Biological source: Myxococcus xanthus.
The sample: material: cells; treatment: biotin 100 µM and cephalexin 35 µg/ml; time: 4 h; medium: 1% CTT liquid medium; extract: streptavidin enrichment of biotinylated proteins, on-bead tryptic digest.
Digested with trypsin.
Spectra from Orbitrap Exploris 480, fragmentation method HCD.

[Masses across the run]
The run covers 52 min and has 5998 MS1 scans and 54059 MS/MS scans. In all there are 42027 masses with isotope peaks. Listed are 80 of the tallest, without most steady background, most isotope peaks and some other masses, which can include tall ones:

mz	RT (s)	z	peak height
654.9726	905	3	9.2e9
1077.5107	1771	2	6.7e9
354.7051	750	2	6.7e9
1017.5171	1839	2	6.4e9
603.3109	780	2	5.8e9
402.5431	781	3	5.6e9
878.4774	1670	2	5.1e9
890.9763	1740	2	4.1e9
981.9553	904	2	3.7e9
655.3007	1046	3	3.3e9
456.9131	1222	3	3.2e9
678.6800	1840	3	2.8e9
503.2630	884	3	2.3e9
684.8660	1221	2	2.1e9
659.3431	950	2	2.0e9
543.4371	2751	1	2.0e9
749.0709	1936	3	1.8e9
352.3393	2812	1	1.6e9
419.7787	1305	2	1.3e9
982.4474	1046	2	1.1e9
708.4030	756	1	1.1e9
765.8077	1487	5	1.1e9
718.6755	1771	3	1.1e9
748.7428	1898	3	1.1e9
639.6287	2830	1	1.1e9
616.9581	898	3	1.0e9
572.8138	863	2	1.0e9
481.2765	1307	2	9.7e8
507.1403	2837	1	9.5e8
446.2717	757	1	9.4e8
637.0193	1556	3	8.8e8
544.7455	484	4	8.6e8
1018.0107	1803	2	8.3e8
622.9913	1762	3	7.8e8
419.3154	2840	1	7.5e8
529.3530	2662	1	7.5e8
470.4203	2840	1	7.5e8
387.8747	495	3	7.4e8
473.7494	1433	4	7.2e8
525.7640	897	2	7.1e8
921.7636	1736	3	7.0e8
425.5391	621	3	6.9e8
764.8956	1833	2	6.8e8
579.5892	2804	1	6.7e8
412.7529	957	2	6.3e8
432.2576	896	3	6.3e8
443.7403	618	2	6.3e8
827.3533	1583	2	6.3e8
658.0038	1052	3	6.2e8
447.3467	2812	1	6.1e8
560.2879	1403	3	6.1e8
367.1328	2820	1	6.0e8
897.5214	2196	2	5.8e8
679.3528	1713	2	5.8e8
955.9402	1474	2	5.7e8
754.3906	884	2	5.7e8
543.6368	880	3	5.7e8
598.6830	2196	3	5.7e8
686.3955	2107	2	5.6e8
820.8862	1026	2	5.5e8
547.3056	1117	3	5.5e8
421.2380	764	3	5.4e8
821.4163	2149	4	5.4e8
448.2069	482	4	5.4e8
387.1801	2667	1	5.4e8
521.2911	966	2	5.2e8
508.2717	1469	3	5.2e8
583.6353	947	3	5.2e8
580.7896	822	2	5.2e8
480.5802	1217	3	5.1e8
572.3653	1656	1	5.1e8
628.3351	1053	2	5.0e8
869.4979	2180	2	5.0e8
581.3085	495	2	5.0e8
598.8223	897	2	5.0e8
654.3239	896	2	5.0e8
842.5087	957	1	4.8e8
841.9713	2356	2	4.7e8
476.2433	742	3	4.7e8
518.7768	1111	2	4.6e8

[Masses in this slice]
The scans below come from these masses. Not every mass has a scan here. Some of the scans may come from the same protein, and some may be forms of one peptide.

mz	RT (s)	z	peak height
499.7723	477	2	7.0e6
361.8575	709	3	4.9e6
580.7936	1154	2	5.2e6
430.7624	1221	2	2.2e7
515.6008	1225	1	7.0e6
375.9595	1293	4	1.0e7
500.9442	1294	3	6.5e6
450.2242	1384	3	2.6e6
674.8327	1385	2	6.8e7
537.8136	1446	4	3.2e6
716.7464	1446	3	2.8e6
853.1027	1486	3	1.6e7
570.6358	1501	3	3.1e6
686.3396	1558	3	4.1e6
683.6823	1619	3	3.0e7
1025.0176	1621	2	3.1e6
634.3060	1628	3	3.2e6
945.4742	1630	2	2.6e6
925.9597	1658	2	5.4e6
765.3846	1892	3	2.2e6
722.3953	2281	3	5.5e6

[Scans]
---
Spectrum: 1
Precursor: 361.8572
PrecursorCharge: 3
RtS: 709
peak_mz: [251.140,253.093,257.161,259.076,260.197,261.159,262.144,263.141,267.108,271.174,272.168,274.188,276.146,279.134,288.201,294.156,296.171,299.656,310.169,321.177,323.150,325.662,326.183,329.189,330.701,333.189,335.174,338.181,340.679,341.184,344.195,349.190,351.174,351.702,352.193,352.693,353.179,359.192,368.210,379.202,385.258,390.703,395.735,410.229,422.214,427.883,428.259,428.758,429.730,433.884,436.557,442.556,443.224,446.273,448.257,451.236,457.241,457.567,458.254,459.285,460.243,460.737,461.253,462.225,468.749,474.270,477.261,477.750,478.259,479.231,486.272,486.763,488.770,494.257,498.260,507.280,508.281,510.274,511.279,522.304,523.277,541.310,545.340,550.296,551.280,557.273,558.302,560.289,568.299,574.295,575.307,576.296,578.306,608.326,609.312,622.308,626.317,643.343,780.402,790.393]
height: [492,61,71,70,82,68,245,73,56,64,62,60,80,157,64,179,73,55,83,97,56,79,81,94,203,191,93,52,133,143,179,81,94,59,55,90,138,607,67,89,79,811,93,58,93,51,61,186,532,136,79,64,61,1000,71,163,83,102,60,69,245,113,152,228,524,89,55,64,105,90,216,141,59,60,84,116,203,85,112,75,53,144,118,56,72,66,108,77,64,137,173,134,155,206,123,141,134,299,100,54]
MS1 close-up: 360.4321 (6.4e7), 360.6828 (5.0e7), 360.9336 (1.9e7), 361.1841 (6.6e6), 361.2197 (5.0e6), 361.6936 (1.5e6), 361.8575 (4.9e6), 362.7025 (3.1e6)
Likeliest peptide: FGVHGQVPDK - 0.99
Peak labels: 262.14 [y2]; 294.16 [GVH internal]; 341.18 [y3-H2O]; 359.19 [y3]; 390.70 [y7^2]; 422.21 [VHGQ internal]; 458.25 [y4]; 468.75 [y9^2]; 626.32 [y6-NH3]; 643.34 [y6]; 780.40 [y7]

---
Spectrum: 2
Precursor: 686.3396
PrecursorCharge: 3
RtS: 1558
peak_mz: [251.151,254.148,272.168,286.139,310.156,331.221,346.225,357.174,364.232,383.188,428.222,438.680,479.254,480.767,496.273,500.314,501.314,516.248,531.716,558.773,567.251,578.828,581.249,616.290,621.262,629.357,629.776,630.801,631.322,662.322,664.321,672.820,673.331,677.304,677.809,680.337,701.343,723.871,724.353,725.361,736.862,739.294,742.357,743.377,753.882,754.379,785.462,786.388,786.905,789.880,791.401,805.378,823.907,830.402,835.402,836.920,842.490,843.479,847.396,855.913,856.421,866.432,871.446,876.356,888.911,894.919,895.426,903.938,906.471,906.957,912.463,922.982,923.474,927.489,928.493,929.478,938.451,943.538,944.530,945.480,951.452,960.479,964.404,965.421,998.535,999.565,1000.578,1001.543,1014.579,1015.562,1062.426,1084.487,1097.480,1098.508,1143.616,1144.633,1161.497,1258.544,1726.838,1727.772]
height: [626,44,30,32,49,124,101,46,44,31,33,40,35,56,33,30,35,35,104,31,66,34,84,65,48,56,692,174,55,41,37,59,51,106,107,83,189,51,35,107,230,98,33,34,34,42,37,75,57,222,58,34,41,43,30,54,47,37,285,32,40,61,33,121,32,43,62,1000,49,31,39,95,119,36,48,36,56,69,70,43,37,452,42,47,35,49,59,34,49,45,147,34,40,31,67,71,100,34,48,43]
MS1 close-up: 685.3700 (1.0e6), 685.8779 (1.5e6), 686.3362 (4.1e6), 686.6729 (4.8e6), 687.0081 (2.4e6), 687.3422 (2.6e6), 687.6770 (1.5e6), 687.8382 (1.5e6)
Likeliest peptide: HLLDESSWELSNISDRR - 0.90
Peak labels: 251.15 [b2]; 331.22 [y2]; 346.23 [b3-H2O]; 364.23 [b3]; 480.77 [y8^2]; 516.25 [SWEL internal]; 673.33 [y11-NH3^2]; 680.34 [p-H2O^3]; 725.36 [y12^2]; 743.38 [y6-NH3]; 789.88 [y13^2]; 847.40 [y14^2]; 895.43 [y15-NH3^2]; 903.94 [y15^2]; 960.48 [y16^2]

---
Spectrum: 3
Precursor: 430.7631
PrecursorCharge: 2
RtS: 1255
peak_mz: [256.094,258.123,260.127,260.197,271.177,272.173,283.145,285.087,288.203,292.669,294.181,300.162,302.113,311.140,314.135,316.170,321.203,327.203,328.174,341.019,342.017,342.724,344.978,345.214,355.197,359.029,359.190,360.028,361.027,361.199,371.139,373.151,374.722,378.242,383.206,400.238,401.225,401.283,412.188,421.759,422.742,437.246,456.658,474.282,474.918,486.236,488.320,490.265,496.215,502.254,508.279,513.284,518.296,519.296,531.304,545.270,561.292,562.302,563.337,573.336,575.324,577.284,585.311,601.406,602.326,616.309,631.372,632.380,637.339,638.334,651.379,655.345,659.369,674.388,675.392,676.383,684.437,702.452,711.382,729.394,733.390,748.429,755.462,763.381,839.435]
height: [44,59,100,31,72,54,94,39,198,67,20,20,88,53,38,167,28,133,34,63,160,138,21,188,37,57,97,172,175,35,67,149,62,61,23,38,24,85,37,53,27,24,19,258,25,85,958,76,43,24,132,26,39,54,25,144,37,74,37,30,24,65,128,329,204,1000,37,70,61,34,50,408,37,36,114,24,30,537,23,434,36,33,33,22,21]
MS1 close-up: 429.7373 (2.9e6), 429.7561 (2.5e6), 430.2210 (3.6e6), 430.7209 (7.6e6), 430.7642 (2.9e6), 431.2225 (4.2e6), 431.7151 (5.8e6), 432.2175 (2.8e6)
Likeliest peptide: SATISLLR - 0.99
Peak labels: 260.13 [b3]; 271.18 [y2-NH3]; 288.20 [y2]; 342.72 [y6-H2O^2]; 355.20 [b4-H2O]; 378.24 [y7-H2O^2]; 421.76 [p-H2O^2]; 488.32 [y4]; 601.41 [y5]; 684.44 [y6-H2O]; 702.45 [y6]
Further peaks fit a co-eluting peptide: MLAWDPK (2+, m/z 430.72): 316.17 [b3]; 359.19 [y3]; 545.27 [y4]; 616.31 [y5]; 729.39 [y6]

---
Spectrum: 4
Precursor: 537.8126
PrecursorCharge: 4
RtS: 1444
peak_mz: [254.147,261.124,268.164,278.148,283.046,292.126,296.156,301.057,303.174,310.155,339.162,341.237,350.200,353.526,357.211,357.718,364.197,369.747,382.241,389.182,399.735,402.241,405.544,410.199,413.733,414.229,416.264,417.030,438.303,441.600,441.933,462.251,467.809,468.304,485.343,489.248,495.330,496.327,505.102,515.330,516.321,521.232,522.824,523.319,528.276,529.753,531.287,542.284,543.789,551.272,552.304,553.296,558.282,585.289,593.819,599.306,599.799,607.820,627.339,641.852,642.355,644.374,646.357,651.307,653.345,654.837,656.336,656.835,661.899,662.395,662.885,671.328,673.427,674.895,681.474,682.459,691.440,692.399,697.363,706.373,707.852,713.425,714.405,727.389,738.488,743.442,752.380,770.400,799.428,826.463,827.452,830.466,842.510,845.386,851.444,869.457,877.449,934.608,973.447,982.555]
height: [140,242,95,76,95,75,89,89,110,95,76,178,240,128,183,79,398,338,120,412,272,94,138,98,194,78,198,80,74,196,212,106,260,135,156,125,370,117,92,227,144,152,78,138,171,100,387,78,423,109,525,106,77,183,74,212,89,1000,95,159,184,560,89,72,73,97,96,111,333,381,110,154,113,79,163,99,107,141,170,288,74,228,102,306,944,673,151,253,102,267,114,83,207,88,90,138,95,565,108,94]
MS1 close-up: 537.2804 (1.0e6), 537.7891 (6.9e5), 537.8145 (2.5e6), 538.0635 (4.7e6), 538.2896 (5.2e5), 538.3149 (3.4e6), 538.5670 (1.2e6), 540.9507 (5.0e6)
Likeliest peptide: LKNFSHVPYQPVGPVKLPK - 0.99
Peak labels: 341.24 [y6^2]; 364.20 [b6^2]; 369.75 [y7^2]; 389.18 [PYQ internal]; 405.54 [b10^3]; 413.73 [b7^2]; 441.60 [y12^3]; 441.93 [y12^3 iso1]; 467.81 [y9^2]; 485.34 [y4]; 523.32 [y10-NH3^2]; 543.79 [b9^2]; 599.31 [b10-NH3^2]; 607.82 [b10^2]; 656.34 [b11^2]; 656.84 [b11^2 iso1]; 661.90 [y12^2]; 662.40 [y12^2 iso1]; 681.47 [y6]; 697.36 [b12-NH3^2]; 727.39 [b6]; 738.49 [y7]; 826.46 [b7]; 934.61 [y9]
Further peaks fit a co-eluting peptide: ELKDGQVVVLENLR (3+, m/z 537.97): 531.29 [y4]; 644.37 [y5]; 743.44 [y6]; 770.40 [b7]; 842.51 [y7]

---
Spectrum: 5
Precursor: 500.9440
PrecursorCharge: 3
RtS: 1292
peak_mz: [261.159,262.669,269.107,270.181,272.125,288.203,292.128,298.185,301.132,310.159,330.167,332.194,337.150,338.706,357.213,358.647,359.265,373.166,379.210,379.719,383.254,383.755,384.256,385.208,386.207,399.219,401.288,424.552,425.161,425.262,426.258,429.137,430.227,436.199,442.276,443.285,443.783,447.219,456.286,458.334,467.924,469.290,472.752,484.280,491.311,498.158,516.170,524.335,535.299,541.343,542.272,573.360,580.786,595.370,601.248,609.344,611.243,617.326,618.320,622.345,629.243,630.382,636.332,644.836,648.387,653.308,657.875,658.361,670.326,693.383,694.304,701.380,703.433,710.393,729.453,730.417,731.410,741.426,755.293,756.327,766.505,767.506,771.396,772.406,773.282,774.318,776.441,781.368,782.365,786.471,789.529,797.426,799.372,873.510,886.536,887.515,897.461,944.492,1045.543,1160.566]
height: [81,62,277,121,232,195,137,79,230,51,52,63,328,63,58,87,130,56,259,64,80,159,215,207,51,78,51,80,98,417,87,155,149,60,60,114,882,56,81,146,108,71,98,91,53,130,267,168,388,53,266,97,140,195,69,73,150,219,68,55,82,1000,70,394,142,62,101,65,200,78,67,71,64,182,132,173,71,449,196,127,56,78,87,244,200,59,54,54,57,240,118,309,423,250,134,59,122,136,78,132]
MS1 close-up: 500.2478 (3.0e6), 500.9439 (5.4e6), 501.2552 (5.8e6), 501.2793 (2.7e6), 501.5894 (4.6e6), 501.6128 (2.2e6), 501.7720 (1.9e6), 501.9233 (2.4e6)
Likeliest peptide: VLKDTFSDAVHLR - 0.99
Peak labels: 262.67 [y4^2]; 288.20 [y2]; 298.19 [y5^2]; 399.22 [y7^2]; 425.26 [y3]; 430.23 [y11^3]; 456.29 [b4]; 467.92 [y12^3]; 472.75 [y8^2]; 524.34 [y4]; 580.79 [y10^2]; 595.37 [y5]; 636.33 [y11-NH3^2]; 644.84 [y11^2]; 701.38 [y12^2]; 710.39 [y6]; 797.43 [y7]; 944.49 [y8]; 1045.54 [y9]; 1160.57 [y10]
Further peaks fit a co-eluting peptide: FIAEVIRPG (2+, m/z 501.29): 261.16 [b2]; 332.19 [b3]; 442.28 [y4]; 541.34 [y5]; 741.43 [y7]

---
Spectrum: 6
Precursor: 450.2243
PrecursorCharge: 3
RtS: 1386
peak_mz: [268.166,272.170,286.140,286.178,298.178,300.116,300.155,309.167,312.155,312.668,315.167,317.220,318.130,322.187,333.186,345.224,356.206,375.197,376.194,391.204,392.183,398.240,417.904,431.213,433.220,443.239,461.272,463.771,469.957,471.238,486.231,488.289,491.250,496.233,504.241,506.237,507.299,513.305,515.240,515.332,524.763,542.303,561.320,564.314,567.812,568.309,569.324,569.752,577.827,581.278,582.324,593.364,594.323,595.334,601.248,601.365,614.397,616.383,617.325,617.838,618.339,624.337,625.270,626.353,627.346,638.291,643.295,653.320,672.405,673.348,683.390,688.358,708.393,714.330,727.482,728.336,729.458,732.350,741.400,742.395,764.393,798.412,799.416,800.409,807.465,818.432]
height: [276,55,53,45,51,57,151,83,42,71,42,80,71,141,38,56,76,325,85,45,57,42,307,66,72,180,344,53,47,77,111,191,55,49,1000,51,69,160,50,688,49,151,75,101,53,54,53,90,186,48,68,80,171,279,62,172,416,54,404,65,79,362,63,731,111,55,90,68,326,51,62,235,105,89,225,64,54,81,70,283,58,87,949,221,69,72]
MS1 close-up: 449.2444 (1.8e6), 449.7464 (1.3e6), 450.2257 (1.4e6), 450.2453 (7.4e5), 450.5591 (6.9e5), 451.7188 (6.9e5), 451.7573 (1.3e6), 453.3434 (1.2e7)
Likeliest peptide: TDTLTEAIEEAR - 0.99
Peak labels: 300.12 [b3-H2O]; 300.16 [y5-H2O^2]; 309.17 [y5^2]; 318.13 [b3]; 375.20 [y3]; 431.21 [b4]; 486.23 [y4-H2O]; 504.24 [y4]; 617.33 [y5]; 643.30 [b6-H2O]; 688.36 [y6]; 714.33 [b7-H2O]; 732.35 [b7]

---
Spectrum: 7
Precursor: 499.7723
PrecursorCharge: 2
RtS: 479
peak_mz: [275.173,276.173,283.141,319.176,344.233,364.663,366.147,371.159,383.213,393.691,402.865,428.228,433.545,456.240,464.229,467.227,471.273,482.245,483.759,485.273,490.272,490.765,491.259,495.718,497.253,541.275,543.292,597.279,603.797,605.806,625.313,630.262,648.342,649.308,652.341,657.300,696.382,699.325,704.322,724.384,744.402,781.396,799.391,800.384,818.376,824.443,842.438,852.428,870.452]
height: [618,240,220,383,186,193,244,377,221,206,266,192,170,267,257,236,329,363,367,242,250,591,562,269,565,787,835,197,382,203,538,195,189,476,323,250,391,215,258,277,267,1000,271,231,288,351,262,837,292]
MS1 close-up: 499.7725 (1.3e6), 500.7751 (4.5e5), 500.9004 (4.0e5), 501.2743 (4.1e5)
Likeliest peptide: RPQDQVGAK - 0.99
Peak labels: 275.17 [y3]; 485.27 [y5-NH3]; 490.77 [p-H2O^2]; 491.26 [p-NH3^2]; 497.25 [b4]; 625.31 [b5]; 696.38 [a6]; 724.38 [b6]; 781.40 [b7]; 824.44 [y8-H2O]; 842.44 [y8]; 852.43 [b8]

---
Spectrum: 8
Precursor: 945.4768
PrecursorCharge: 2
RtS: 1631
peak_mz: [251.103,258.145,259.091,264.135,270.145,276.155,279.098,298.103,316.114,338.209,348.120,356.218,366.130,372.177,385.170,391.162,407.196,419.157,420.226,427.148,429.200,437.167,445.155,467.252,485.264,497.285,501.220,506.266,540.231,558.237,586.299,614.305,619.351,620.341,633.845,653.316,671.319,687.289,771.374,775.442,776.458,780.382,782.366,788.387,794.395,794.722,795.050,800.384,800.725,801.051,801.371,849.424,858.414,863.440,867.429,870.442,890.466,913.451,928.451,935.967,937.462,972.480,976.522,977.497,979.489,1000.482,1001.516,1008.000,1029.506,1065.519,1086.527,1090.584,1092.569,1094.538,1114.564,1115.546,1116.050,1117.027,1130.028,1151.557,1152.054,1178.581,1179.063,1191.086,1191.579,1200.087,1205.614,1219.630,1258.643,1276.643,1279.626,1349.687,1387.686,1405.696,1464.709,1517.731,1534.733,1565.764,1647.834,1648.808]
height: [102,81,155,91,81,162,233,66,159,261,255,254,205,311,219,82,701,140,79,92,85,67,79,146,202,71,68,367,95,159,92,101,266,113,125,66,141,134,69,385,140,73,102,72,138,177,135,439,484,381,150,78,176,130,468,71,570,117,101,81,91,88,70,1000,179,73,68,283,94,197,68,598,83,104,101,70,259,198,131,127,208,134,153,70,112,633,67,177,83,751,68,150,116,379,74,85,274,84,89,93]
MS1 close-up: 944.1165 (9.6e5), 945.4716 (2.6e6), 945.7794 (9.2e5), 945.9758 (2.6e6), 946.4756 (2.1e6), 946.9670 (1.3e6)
Likeliest peptide: EILEEGELSN[Deamidated]GVLVMEK - 0.99
Peak labels: 258.15 [y2-H2O]; 259.09 [EE internal]; 276.16 [y2]; 298.10 [EEG-H2O internal]; 316.11 [EEG internal]; 338.21 [b3-H2O]; 356.22 [b3]; 372.18 [LEE internal]; 407.20 [y3]; 429.20 [LEEG internal]; 445.16 [EEGE internal]; 467.25 [b4-H2O]; 485.26 [b4]; 506.27 [y4]; 614.31 [b5]; 619.35 [y5]; 653.32 [b6-H2O]; 671.32 [b6]; 775.44 [y7]; 782.37 [b7-H2O]; 890.47 [y8]; 913.45 [b8]; 977.50 [y9]; 1000.48 [b9]; 1090.58 [y10]; 1219.63 [y11]; 1258.64 [y12-H2O]; 1276.64 [y12]; 1387.69 [y13-H2O]; 1405.70 [y13]; 1534.73 [y14]; 1647.83 [y15]

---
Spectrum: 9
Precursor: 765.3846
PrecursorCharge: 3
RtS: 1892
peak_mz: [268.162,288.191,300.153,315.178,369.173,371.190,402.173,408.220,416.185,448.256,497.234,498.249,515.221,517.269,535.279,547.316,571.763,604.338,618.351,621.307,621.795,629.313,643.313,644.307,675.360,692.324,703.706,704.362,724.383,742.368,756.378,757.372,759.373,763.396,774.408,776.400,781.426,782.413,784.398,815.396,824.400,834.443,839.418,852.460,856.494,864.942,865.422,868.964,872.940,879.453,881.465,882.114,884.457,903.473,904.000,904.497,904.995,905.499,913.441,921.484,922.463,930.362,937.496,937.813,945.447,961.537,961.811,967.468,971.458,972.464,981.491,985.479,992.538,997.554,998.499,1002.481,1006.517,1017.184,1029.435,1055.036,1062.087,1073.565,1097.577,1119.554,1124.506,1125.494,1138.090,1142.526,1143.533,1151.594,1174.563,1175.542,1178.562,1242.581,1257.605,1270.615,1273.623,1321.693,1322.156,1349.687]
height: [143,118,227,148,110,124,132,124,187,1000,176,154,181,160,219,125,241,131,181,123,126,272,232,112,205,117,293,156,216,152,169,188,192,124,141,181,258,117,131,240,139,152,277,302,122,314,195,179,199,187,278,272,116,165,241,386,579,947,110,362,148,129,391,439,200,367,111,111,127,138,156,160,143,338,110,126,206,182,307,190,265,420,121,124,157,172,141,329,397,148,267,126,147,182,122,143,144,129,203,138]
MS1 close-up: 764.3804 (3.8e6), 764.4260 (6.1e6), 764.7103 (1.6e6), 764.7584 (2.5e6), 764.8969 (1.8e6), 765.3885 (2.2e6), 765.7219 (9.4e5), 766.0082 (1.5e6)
Likeliest peptide: unknown

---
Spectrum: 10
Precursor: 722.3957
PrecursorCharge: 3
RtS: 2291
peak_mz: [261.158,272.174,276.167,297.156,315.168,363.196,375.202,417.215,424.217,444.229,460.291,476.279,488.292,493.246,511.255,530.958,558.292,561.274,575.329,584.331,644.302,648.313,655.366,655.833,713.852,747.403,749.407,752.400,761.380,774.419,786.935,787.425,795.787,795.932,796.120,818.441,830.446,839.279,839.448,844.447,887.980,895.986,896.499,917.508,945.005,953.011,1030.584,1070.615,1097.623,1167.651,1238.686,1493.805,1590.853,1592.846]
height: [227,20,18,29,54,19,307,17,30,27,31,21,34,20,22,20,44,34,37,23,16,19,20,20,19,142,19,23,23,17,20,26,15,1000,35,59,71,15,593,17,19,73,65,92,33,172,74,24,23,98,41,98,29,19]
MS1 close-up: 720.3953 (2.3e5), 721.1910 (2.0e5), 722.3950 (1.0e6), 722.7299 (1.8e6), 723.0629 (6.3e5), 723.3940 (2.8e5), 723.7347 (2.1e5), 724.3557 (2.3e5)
Likeliest peptide: FLNISPPSAAHLVNEVLTSR - 0.99
Peak labels: 261.16 [b2]; 297.16 [NIS-H2O internal]; 315.17 [NIS internal]; 363.20 [y3]; 375.20 [b3]; 424.22 [PPSAA internal]; 460.29 [a4]; 476.28 [y4]; 488.29 [b4]; 558.29 [b5-NH3]; 561.27 [PPSAAH internal]; 575.33 [b5]; 584.33 [y10^2]; 655.37 [y12^2]; 747.40 [y14^2]; 752.40 [b7-NH3]; 786.94 [y15-H2O^2]; 787.43 [y15-NH3^2]; 795.93 [b15^2]; 818.44 [y7]; 830.45 [y16-H2O^2]; 839.45 [y16^2]; 895.99 [y17^2]; 917.51 [y8]; 953.01 [y18^2]; 1030.58 [y9]; 1167.65 [y10]; 1238.69 [y11]; 1493.81 [y14]; 1590.85 [b15]

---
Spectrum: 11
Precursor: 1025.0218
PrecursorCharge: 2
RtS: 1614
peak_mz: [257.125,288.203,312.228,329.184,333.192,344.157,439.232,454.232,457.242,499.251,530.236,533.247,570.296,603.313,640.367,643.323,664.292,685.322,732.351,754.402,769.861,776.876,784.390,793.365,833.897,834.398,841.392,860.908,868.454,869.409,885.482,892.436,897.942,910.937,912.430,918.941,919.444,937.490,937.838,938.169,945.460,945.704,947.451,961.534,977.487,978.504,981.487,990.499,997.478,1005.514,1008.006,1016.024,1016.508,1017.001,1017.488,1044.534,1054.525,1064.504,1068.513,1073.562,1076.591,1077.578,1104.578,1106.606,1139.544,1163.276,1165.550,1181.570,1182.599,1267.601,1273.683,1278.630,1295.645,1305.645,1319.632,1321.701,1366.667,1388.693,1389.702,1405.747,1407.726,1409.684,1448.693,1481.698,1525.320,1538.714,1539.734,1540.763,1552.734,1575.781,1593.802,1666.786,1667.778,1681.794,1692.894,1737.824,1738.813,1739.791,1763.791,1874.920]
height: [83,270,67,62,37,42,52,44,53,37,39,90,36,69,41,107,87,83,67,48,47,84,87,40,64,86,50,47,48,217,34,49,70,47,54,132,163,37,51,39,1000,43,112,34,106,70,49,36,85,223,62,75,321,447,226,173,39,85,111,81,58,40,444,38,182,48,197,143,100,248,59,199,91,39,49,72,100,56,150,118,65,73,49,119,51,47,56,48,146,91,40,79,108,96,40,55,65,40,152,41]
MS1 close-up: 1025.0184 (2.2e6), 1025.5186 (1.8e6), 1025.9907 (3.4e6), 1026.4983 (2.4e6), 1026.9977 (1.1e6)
Likeliest peptide: VIVAGAENNHVPALMGWDR - 0.99
Peak labels: 312.23 [b3]; 533.25 [y4]; 640.37 [b7]; 664.29 [y5]; 754.40 [b8]; 769.86 [y13^2]; 833.90 [y15^2]; 834.40 [y15^2 iso1]; 860.91 [y16-NH3^2]; 868.45 [b9]; 869.41 [y16^2]; 918.94 [y17^2]; 919.44 [y17^2 iso1]; 945.46 [y8]; 1005.51 [b10]; 1016.02 [p-H2O^2]; 1016.51 [p-NH3^2]; 1017.00 [p-NH3^2 iso1]; 1044.53 [y9]; 1076.59 [a11]; 1104.58 [b11]; 1181.57 [y10]; 1295.65 [y11]; 1409.68 [y12]; 1538.71 [y13]; 1666.79 [y15]; 1667.78 [y15 iso1]; 1737.82 [y16]; 1738.81 [y16 iso1]; 1874.92 [b18]

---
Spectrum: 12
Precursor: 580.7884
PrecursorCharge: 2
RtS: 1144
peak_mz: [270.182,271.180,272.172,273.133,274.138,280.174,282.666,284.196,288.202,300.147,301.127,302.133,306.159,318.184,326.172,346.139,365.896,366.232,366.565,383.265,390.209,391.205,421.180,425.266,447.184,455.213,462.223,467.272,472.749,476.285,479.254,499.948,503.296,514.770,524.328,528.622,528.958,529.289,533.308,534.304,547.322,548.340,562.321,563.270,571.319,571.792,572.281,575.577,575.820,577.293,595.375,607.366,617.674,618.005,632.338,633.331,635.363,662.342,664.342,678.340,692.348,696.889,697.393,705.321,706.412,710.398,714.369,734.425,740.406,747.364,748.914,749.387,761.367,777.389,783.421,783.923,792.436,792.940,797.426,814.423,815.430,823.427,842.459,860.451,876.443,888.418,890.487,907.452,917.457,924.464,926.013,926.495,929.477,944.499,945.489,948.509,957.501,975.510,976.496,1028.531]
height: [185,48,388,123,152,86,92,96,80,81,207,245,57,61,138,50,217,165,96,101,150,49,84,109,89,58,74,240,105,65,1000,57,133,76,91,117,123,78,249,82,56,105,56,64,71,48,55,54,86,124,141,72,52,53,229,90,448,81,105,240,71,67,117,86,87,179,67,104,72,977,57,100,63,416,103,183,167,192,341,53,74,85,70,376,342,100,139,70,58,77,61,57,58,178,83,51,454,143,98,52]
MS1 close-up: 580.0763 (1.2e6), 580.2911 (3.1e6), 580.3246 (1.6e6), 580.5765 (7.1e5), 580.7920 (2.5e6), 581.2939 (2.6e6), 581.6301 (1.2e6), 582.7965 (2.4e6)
Against scan 5, this peptide measures about 340.25 Da lighter. Shared peaks include that scan's y2, y3, y4, y5, y6, y7, y8 and y8^2.
Likeliest peptide: DTFSDAVHLR - 0.90
Peak labels: 271.18 [y2-NH3]; 288.20 [y2]; 346.14 [b3-H2O]; 390.21 [y7-H2O^2]; 425.27 [y3]; 472.75 [y8^2]; 514.77 [y9-NH3^2]; 524.33 [y4]; 571.79 [p-H2O^2]; 572.28 [p-NH3^2]; 595.38 [y5]; 710.40 [y6]; 797.43 [y7]; 926.50 [y8-H2O]; 944.50 [y8]; 1028.53 [y9-NH3]
Further peaks fit a co-eluting peptide: ALVVDDSLTAR (2+, m/z 580.32): 284.20 [b3]; 383.27 [b4]; 547.32 [y5]; 876.44 [y8]; 975.51 [y9]

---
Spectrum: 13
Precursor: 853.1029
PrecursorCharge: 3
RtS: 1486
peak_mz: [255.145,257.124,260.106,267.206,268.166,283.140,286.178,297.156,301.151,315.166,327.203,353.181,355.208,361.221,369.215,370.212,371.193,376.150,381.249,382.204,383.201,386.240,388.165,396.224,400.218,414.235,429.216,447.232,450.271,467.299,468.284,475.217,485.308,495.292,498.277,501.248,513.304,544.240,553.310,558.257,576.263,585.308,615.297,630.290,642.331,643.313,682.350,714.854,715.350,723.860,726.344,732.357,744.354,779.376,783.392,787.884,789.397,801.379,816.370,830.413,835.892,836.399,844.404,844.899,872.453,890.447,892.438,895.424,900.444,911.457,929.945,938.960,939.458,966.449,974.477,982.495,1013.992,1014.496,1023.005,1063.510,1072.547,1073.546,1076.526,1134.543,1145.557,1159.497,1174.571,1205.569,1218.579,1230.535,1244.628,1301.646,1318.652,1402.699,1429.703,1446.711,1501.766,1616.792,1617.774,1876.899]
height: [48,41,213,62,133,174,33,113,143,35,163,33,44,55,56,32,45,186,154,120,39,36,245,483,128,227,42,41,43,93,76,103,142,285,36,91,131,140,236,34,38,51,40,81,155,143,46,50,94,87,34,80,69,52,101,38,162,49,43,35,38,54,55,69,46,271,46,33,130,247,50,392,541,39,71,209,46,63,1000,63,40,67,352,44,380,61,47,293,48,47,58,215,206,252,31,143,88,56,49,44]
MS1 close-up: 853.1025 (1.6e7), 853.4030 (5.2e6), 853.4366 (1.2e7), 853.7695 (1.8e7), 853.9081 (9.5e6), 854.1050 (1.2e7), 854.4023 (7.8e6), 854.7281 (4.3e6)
Likeliest peptide: VLNSVPAPYDVTGVYAGATEPTHAK - 0.99
Peak labels: 268.17 [VPA internal]; 283.14 [NSV-H2O internal]; 297.16 [LNS-H2O internal]; 301.15 [NSV internal]; 315.17 [LNS internal]; 327.20 [b3]; 355.21 [y3]; 376.15 [PYD internal]; 383.20 [y7-H2O^2]; 386.24 [a4]; 396.22 [b4-H2O]; 414.24 [b4]; 429.22 [PAPY internal]; 447.23 [y9-H2O^2]; 475.22 [PYDV internal]; 485.31 [a5]; 495.29 [b5-H2O]; 513.30 [b5]; 544.24 [PAPYD internal]; 553.31 [y5]; 576.26 [PYDVT internal]; 643.31 [PAPYDV internal]; 682.35 [y6]; 783.39 [y7]; 911.46 [y9]; 929.95 [y18-H2O^2]; 938.96 [y18^2]; 939.46 [y18^2 iso1]; 974.48 [y19^2]; 982.50 [y10]; 1013.99 [y20-H2O^2]; 1014.50 [y20-NH3^2]; 1023.01 [y20^2]; 1072.55 [y21^2]; 1145.56 [y11]; 1244.63 [y12]; 1301.65 [y13]; 1402.70 [y14]; 1501.77 [y15]; 1616.79 [y16]; 1876.90 [y18]

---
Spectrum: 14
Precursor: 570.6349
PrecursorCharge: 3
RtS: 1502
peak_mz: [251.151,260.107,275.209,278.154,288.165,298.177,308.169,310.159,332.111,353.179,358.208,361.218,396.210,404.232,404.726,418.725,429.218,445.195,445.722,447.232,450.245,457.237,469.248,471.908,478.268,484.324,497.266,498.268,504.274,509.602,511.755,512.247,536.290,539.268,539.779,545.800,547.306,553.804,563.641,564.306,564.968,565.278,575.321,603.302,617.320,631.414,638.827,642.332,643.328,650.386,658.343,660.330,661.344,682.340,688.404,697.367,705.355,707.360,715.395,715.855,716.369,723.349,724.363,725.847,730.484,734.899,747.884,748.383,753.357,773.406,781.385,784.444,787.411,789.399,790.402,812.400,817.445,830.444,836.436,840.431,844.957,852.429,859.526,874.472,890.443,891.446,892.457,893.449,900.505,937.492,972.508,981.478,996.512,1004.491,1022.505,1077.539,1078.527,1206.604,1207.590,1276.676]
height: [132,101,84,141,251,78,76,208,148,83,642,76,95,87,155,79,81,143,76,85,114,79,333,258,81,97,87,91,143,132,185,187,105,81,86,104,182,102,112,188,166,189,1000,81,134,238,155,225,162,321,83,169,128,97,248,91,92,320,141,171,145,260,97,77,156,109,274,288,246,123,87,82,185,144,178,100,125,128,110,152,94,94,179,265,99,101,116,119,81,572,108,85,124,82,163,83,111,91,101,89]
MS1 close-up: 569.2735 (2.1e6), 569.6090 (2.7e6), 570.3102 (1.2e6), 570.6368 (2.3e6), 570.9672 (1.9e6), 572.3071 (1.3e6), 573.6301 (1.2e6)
Likeliest peptide: SKTDDLLPFKDGAFR - 0.99
Peak labels: 450.25 [y4]; 469.25 [y8^2]; 564.31 [b10-H2O^2]; 564.97 [p-NH3^3]; 565.28 [y5]; 660.33 [b6]; 697.37 [y12^2]; 747.88 [y13^2]; 748.38 [y13^2 iso1]; 773.41 [b7]; 840.43 [y7]; 937.49 [y8]

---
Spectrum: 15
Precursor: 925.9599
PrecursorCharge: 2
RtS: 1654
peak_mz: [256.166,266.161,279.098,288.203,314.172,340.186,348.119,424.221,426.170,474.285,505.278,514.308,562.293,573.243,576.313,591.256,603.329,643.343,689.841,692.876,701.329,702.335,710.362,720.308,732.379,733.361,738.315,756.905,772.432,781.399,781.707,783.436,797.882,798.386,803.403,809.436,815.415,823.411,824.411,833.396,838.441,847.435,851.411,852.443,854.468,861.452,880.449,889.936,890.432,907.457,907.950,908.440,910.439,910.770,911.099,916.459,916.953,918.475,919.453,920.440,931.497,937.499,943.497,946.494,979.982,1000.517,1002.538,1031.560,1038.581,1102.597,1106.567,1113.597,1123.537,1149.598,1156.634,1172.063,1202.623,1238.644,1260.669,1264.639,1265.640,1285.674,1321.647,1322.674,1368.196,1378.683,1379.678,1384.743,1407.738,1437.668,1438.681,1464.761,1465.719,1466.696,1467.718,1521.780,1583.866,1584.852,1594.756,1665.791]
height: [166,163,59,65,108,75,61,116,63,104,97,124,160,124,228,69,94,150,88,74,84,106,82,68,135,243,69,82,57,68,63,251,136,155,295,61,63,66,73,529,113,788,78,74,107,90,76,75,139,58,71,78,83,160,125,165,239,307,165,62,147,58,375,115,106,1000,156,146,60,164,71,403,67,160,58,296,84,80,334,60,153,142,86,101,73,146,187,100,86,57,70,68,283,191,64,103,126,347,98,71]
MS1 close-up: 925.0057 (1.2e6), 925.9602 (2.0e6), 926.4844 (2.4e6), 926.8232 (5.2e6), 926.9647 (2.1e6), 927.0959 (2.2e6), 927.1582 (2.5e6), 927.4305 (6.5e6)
Likeliest peptide: GSGGAGGFFLGPNGLGTSAAR - 0.90
Peak labels: 426.17 [b7-H2O]; 505.28 [y5]; 562.29 [y6]; 573.24 [b8-H2O]; 591.26 [b8]; 720.31 [b9-H2O]; 738.32 [b9]; 823.41 [a10]; 833.40 [b10-H2O]; 851.41 [b10]; 916.95 [p-H2O^2]; 943.50 [y10]; 1000.52 [y11]; 1113.60 [y12]; 1260.67 [y13]; 1407.74 [y14]; 1464.76 [y15]; 1521.78 [y16]
Further peaks fit a co-eluting peptide: ALAESGGDFAKAEEWLR (2+, m/z 925.46): 256.17 [b3]; 288.20 [y2]; 474.29 [y3]; 603.33 [y4]; 803.40 [y6]; 931.50 [y7]; 1002.54 [y8]; 1149.60 [y9]; 1264.64 [y10]; 1321.65 [y11]; 1378.68 [y12]; 1594.76 [y14]; 1665.79 [y15]

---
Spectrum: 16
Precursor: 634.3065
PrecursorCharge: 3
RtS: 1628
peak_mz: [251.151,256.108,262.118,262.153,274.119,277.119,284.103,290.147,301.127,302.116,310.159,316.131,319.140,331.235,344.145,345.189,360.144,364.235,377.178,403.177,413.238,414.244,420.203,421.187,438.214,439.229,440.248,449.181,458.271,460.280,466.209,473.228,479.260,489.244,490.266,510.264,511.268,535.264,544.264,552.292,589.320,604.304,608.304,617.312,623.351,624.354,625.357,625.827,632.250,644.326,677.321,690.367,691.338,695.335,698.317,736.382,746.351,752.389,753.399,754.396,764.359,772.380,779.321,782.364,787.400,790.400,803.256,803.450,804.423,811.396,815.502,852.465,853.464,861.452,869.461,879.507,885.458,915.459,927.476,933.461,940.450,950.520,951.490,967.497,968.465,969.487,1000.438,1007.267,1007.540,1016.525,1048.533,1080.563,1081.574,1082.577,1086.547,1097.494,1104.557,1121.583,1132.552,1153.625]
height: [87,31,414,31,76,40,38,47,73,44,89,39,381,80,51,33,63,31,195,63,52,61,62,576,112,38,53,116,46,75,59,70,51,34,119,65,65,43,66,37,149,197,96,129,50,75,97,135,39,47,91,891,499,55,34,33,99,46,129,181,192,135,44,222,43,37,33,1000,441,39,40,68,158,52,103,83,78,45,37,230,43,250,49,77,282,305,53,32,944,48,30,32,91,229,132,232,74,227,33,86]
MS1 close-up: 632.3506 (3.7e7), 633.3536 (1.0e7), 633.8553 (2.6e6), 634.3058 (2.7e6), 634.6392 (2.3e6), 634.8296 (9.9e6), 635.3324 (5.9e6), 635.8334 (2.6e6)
Likeliest peptide: HLLDESSWELSNISDR - 0.99
Peak labels: 251.15 [b2]; 290.15 [y2]; 364.24 [b3]; 377.18 [y3]; 473.23 [y4-NH3]; 479.26 [b4]; 490.27 [y4]; 604.30 [y5]; 608.30 [b5]; 677.32 [b6-H2O]; 691.34 [y6]; 695.34 [b6]; 764.36 [b7-H2O]; 782.36 [b7]; 787.40 [y7-NH3]; 804.42 [y7]; 915.46 [y8-H2O]; 933.46 [y8]; 1097.49 [b9]
Further peaks fit a co-eluting peptide: FNGFITEELAK (2+, m/z 634.83): 262.12 [b2]; 319.14 [b3]; 331.24 [y3]; 460.28 [y4]; 466.21 [b4]; 589.32 [y5]; 690.37 [y6]; 803.45 [y7]; 950.52 [y8]; 1007.54 [y9]; 1121.58 [y10]

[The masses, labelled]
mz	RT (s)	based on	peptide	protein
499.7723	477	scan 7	RPQDQVGAK	Terpene synthase (Q1CYZ7)
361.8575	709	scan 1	FGVHGQVPDK	1-acyl-sn-glycerol-3-phosphate acyltransferase (Q1D5C4)
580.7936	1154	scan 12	DTFSDAVHLR	Terpene synthase (Q1CYZ7)
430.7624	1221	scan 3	SATISLLR	DUF2088 domain-containing protein (A0A7Y4HDI6)
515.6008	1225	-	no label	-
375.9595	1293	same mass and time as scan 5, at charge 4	VLKDTFSDAVHLR	Terpene synthase (Q1CYZ7)
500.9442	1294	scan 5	VLKDTFSDAVHLR	Terpene synthase (Q1CYZ7)
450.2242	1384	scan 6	TDTLTEAIEEAR	DUF2088 domain-containing protein (A0A7Y4HDI6)
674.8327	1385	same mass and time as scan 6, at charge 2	TDTLTEAIEEAR	DUF2088 domain-containing protein (A0A7Y4HDI6)
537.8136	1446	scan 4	LKNFSHVPYQPVGPVKLPK	Terpene synthase (Q1CYZ7)
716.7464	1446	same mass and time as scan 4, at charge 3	LKNFSHVPYQPVGPVKLPK	Terpene synthase (Q1CYZ7)
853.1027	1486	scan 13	VLNSVPAPYDVTGVYAGATEPTHAK	DUF2088 domain-containing protein (A0A7Y4HDI6)
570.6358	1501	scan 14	SKTDDLLPFKDGAFR	1-acyl-sn-glycerol-3-phosphate acyltransferase (Q1D5C4)
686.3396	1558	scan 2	HLLDESSWELSNISDRR	Terpene synthase (Q1CYZ7)
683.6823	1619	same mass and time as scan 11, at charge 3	VIVAGAENNHVPALMGWDR	DUF2088 domain-containing protein (A0A7Y4HDI6)
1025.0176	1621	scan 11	VIVAGAENNHVPALMGWDR	DUF2088 domain-containing protein (A0A7Y4HDI6)
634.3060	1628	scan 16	HLLDESSWELSNISDR	Terpene synthase (Q1CYZ7)
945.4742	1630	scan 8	EILEEGELSN[Deamidated]GVLVMEK	Terpene synthase (Q1CYZ7)
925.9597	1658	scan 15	GSGGAGGFFLGPNGLGTSAAR	Terpene synthase (Q1CYZ7)
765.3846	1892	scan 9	no label	-
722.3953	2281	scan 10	FLNISPPSAAHLVNEVLTSR	Terpene synthase (Q1CYZ7)

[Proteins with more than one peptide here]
- Scans 1 and 14: 2 peptides of 1-acyl-sn-glycerol-3-phosphate acyltransferase (MXAN_3969, Q1D5C4). These scans cover residues 66-75 and 162-176 of its 263 residues.
- Scans 2, 4, 5, 7, 8, 10, 12, 15 and 16: 9 peptides of Terpene synthase (MXAN_6247, Q1CYZ7). These scans cover residues 105-113, 167-183, 227-239, 248-284, 341-361 and 374-392 of its 755 residues.
- Scans 3, 6, 11 and 13: 4 peptides of DUF2088 domain-containing protein (HNV28_14815, A0A7Y4HDI6). These scans cover residues 313-337, 483-513 and 519-526 of its 536 residues.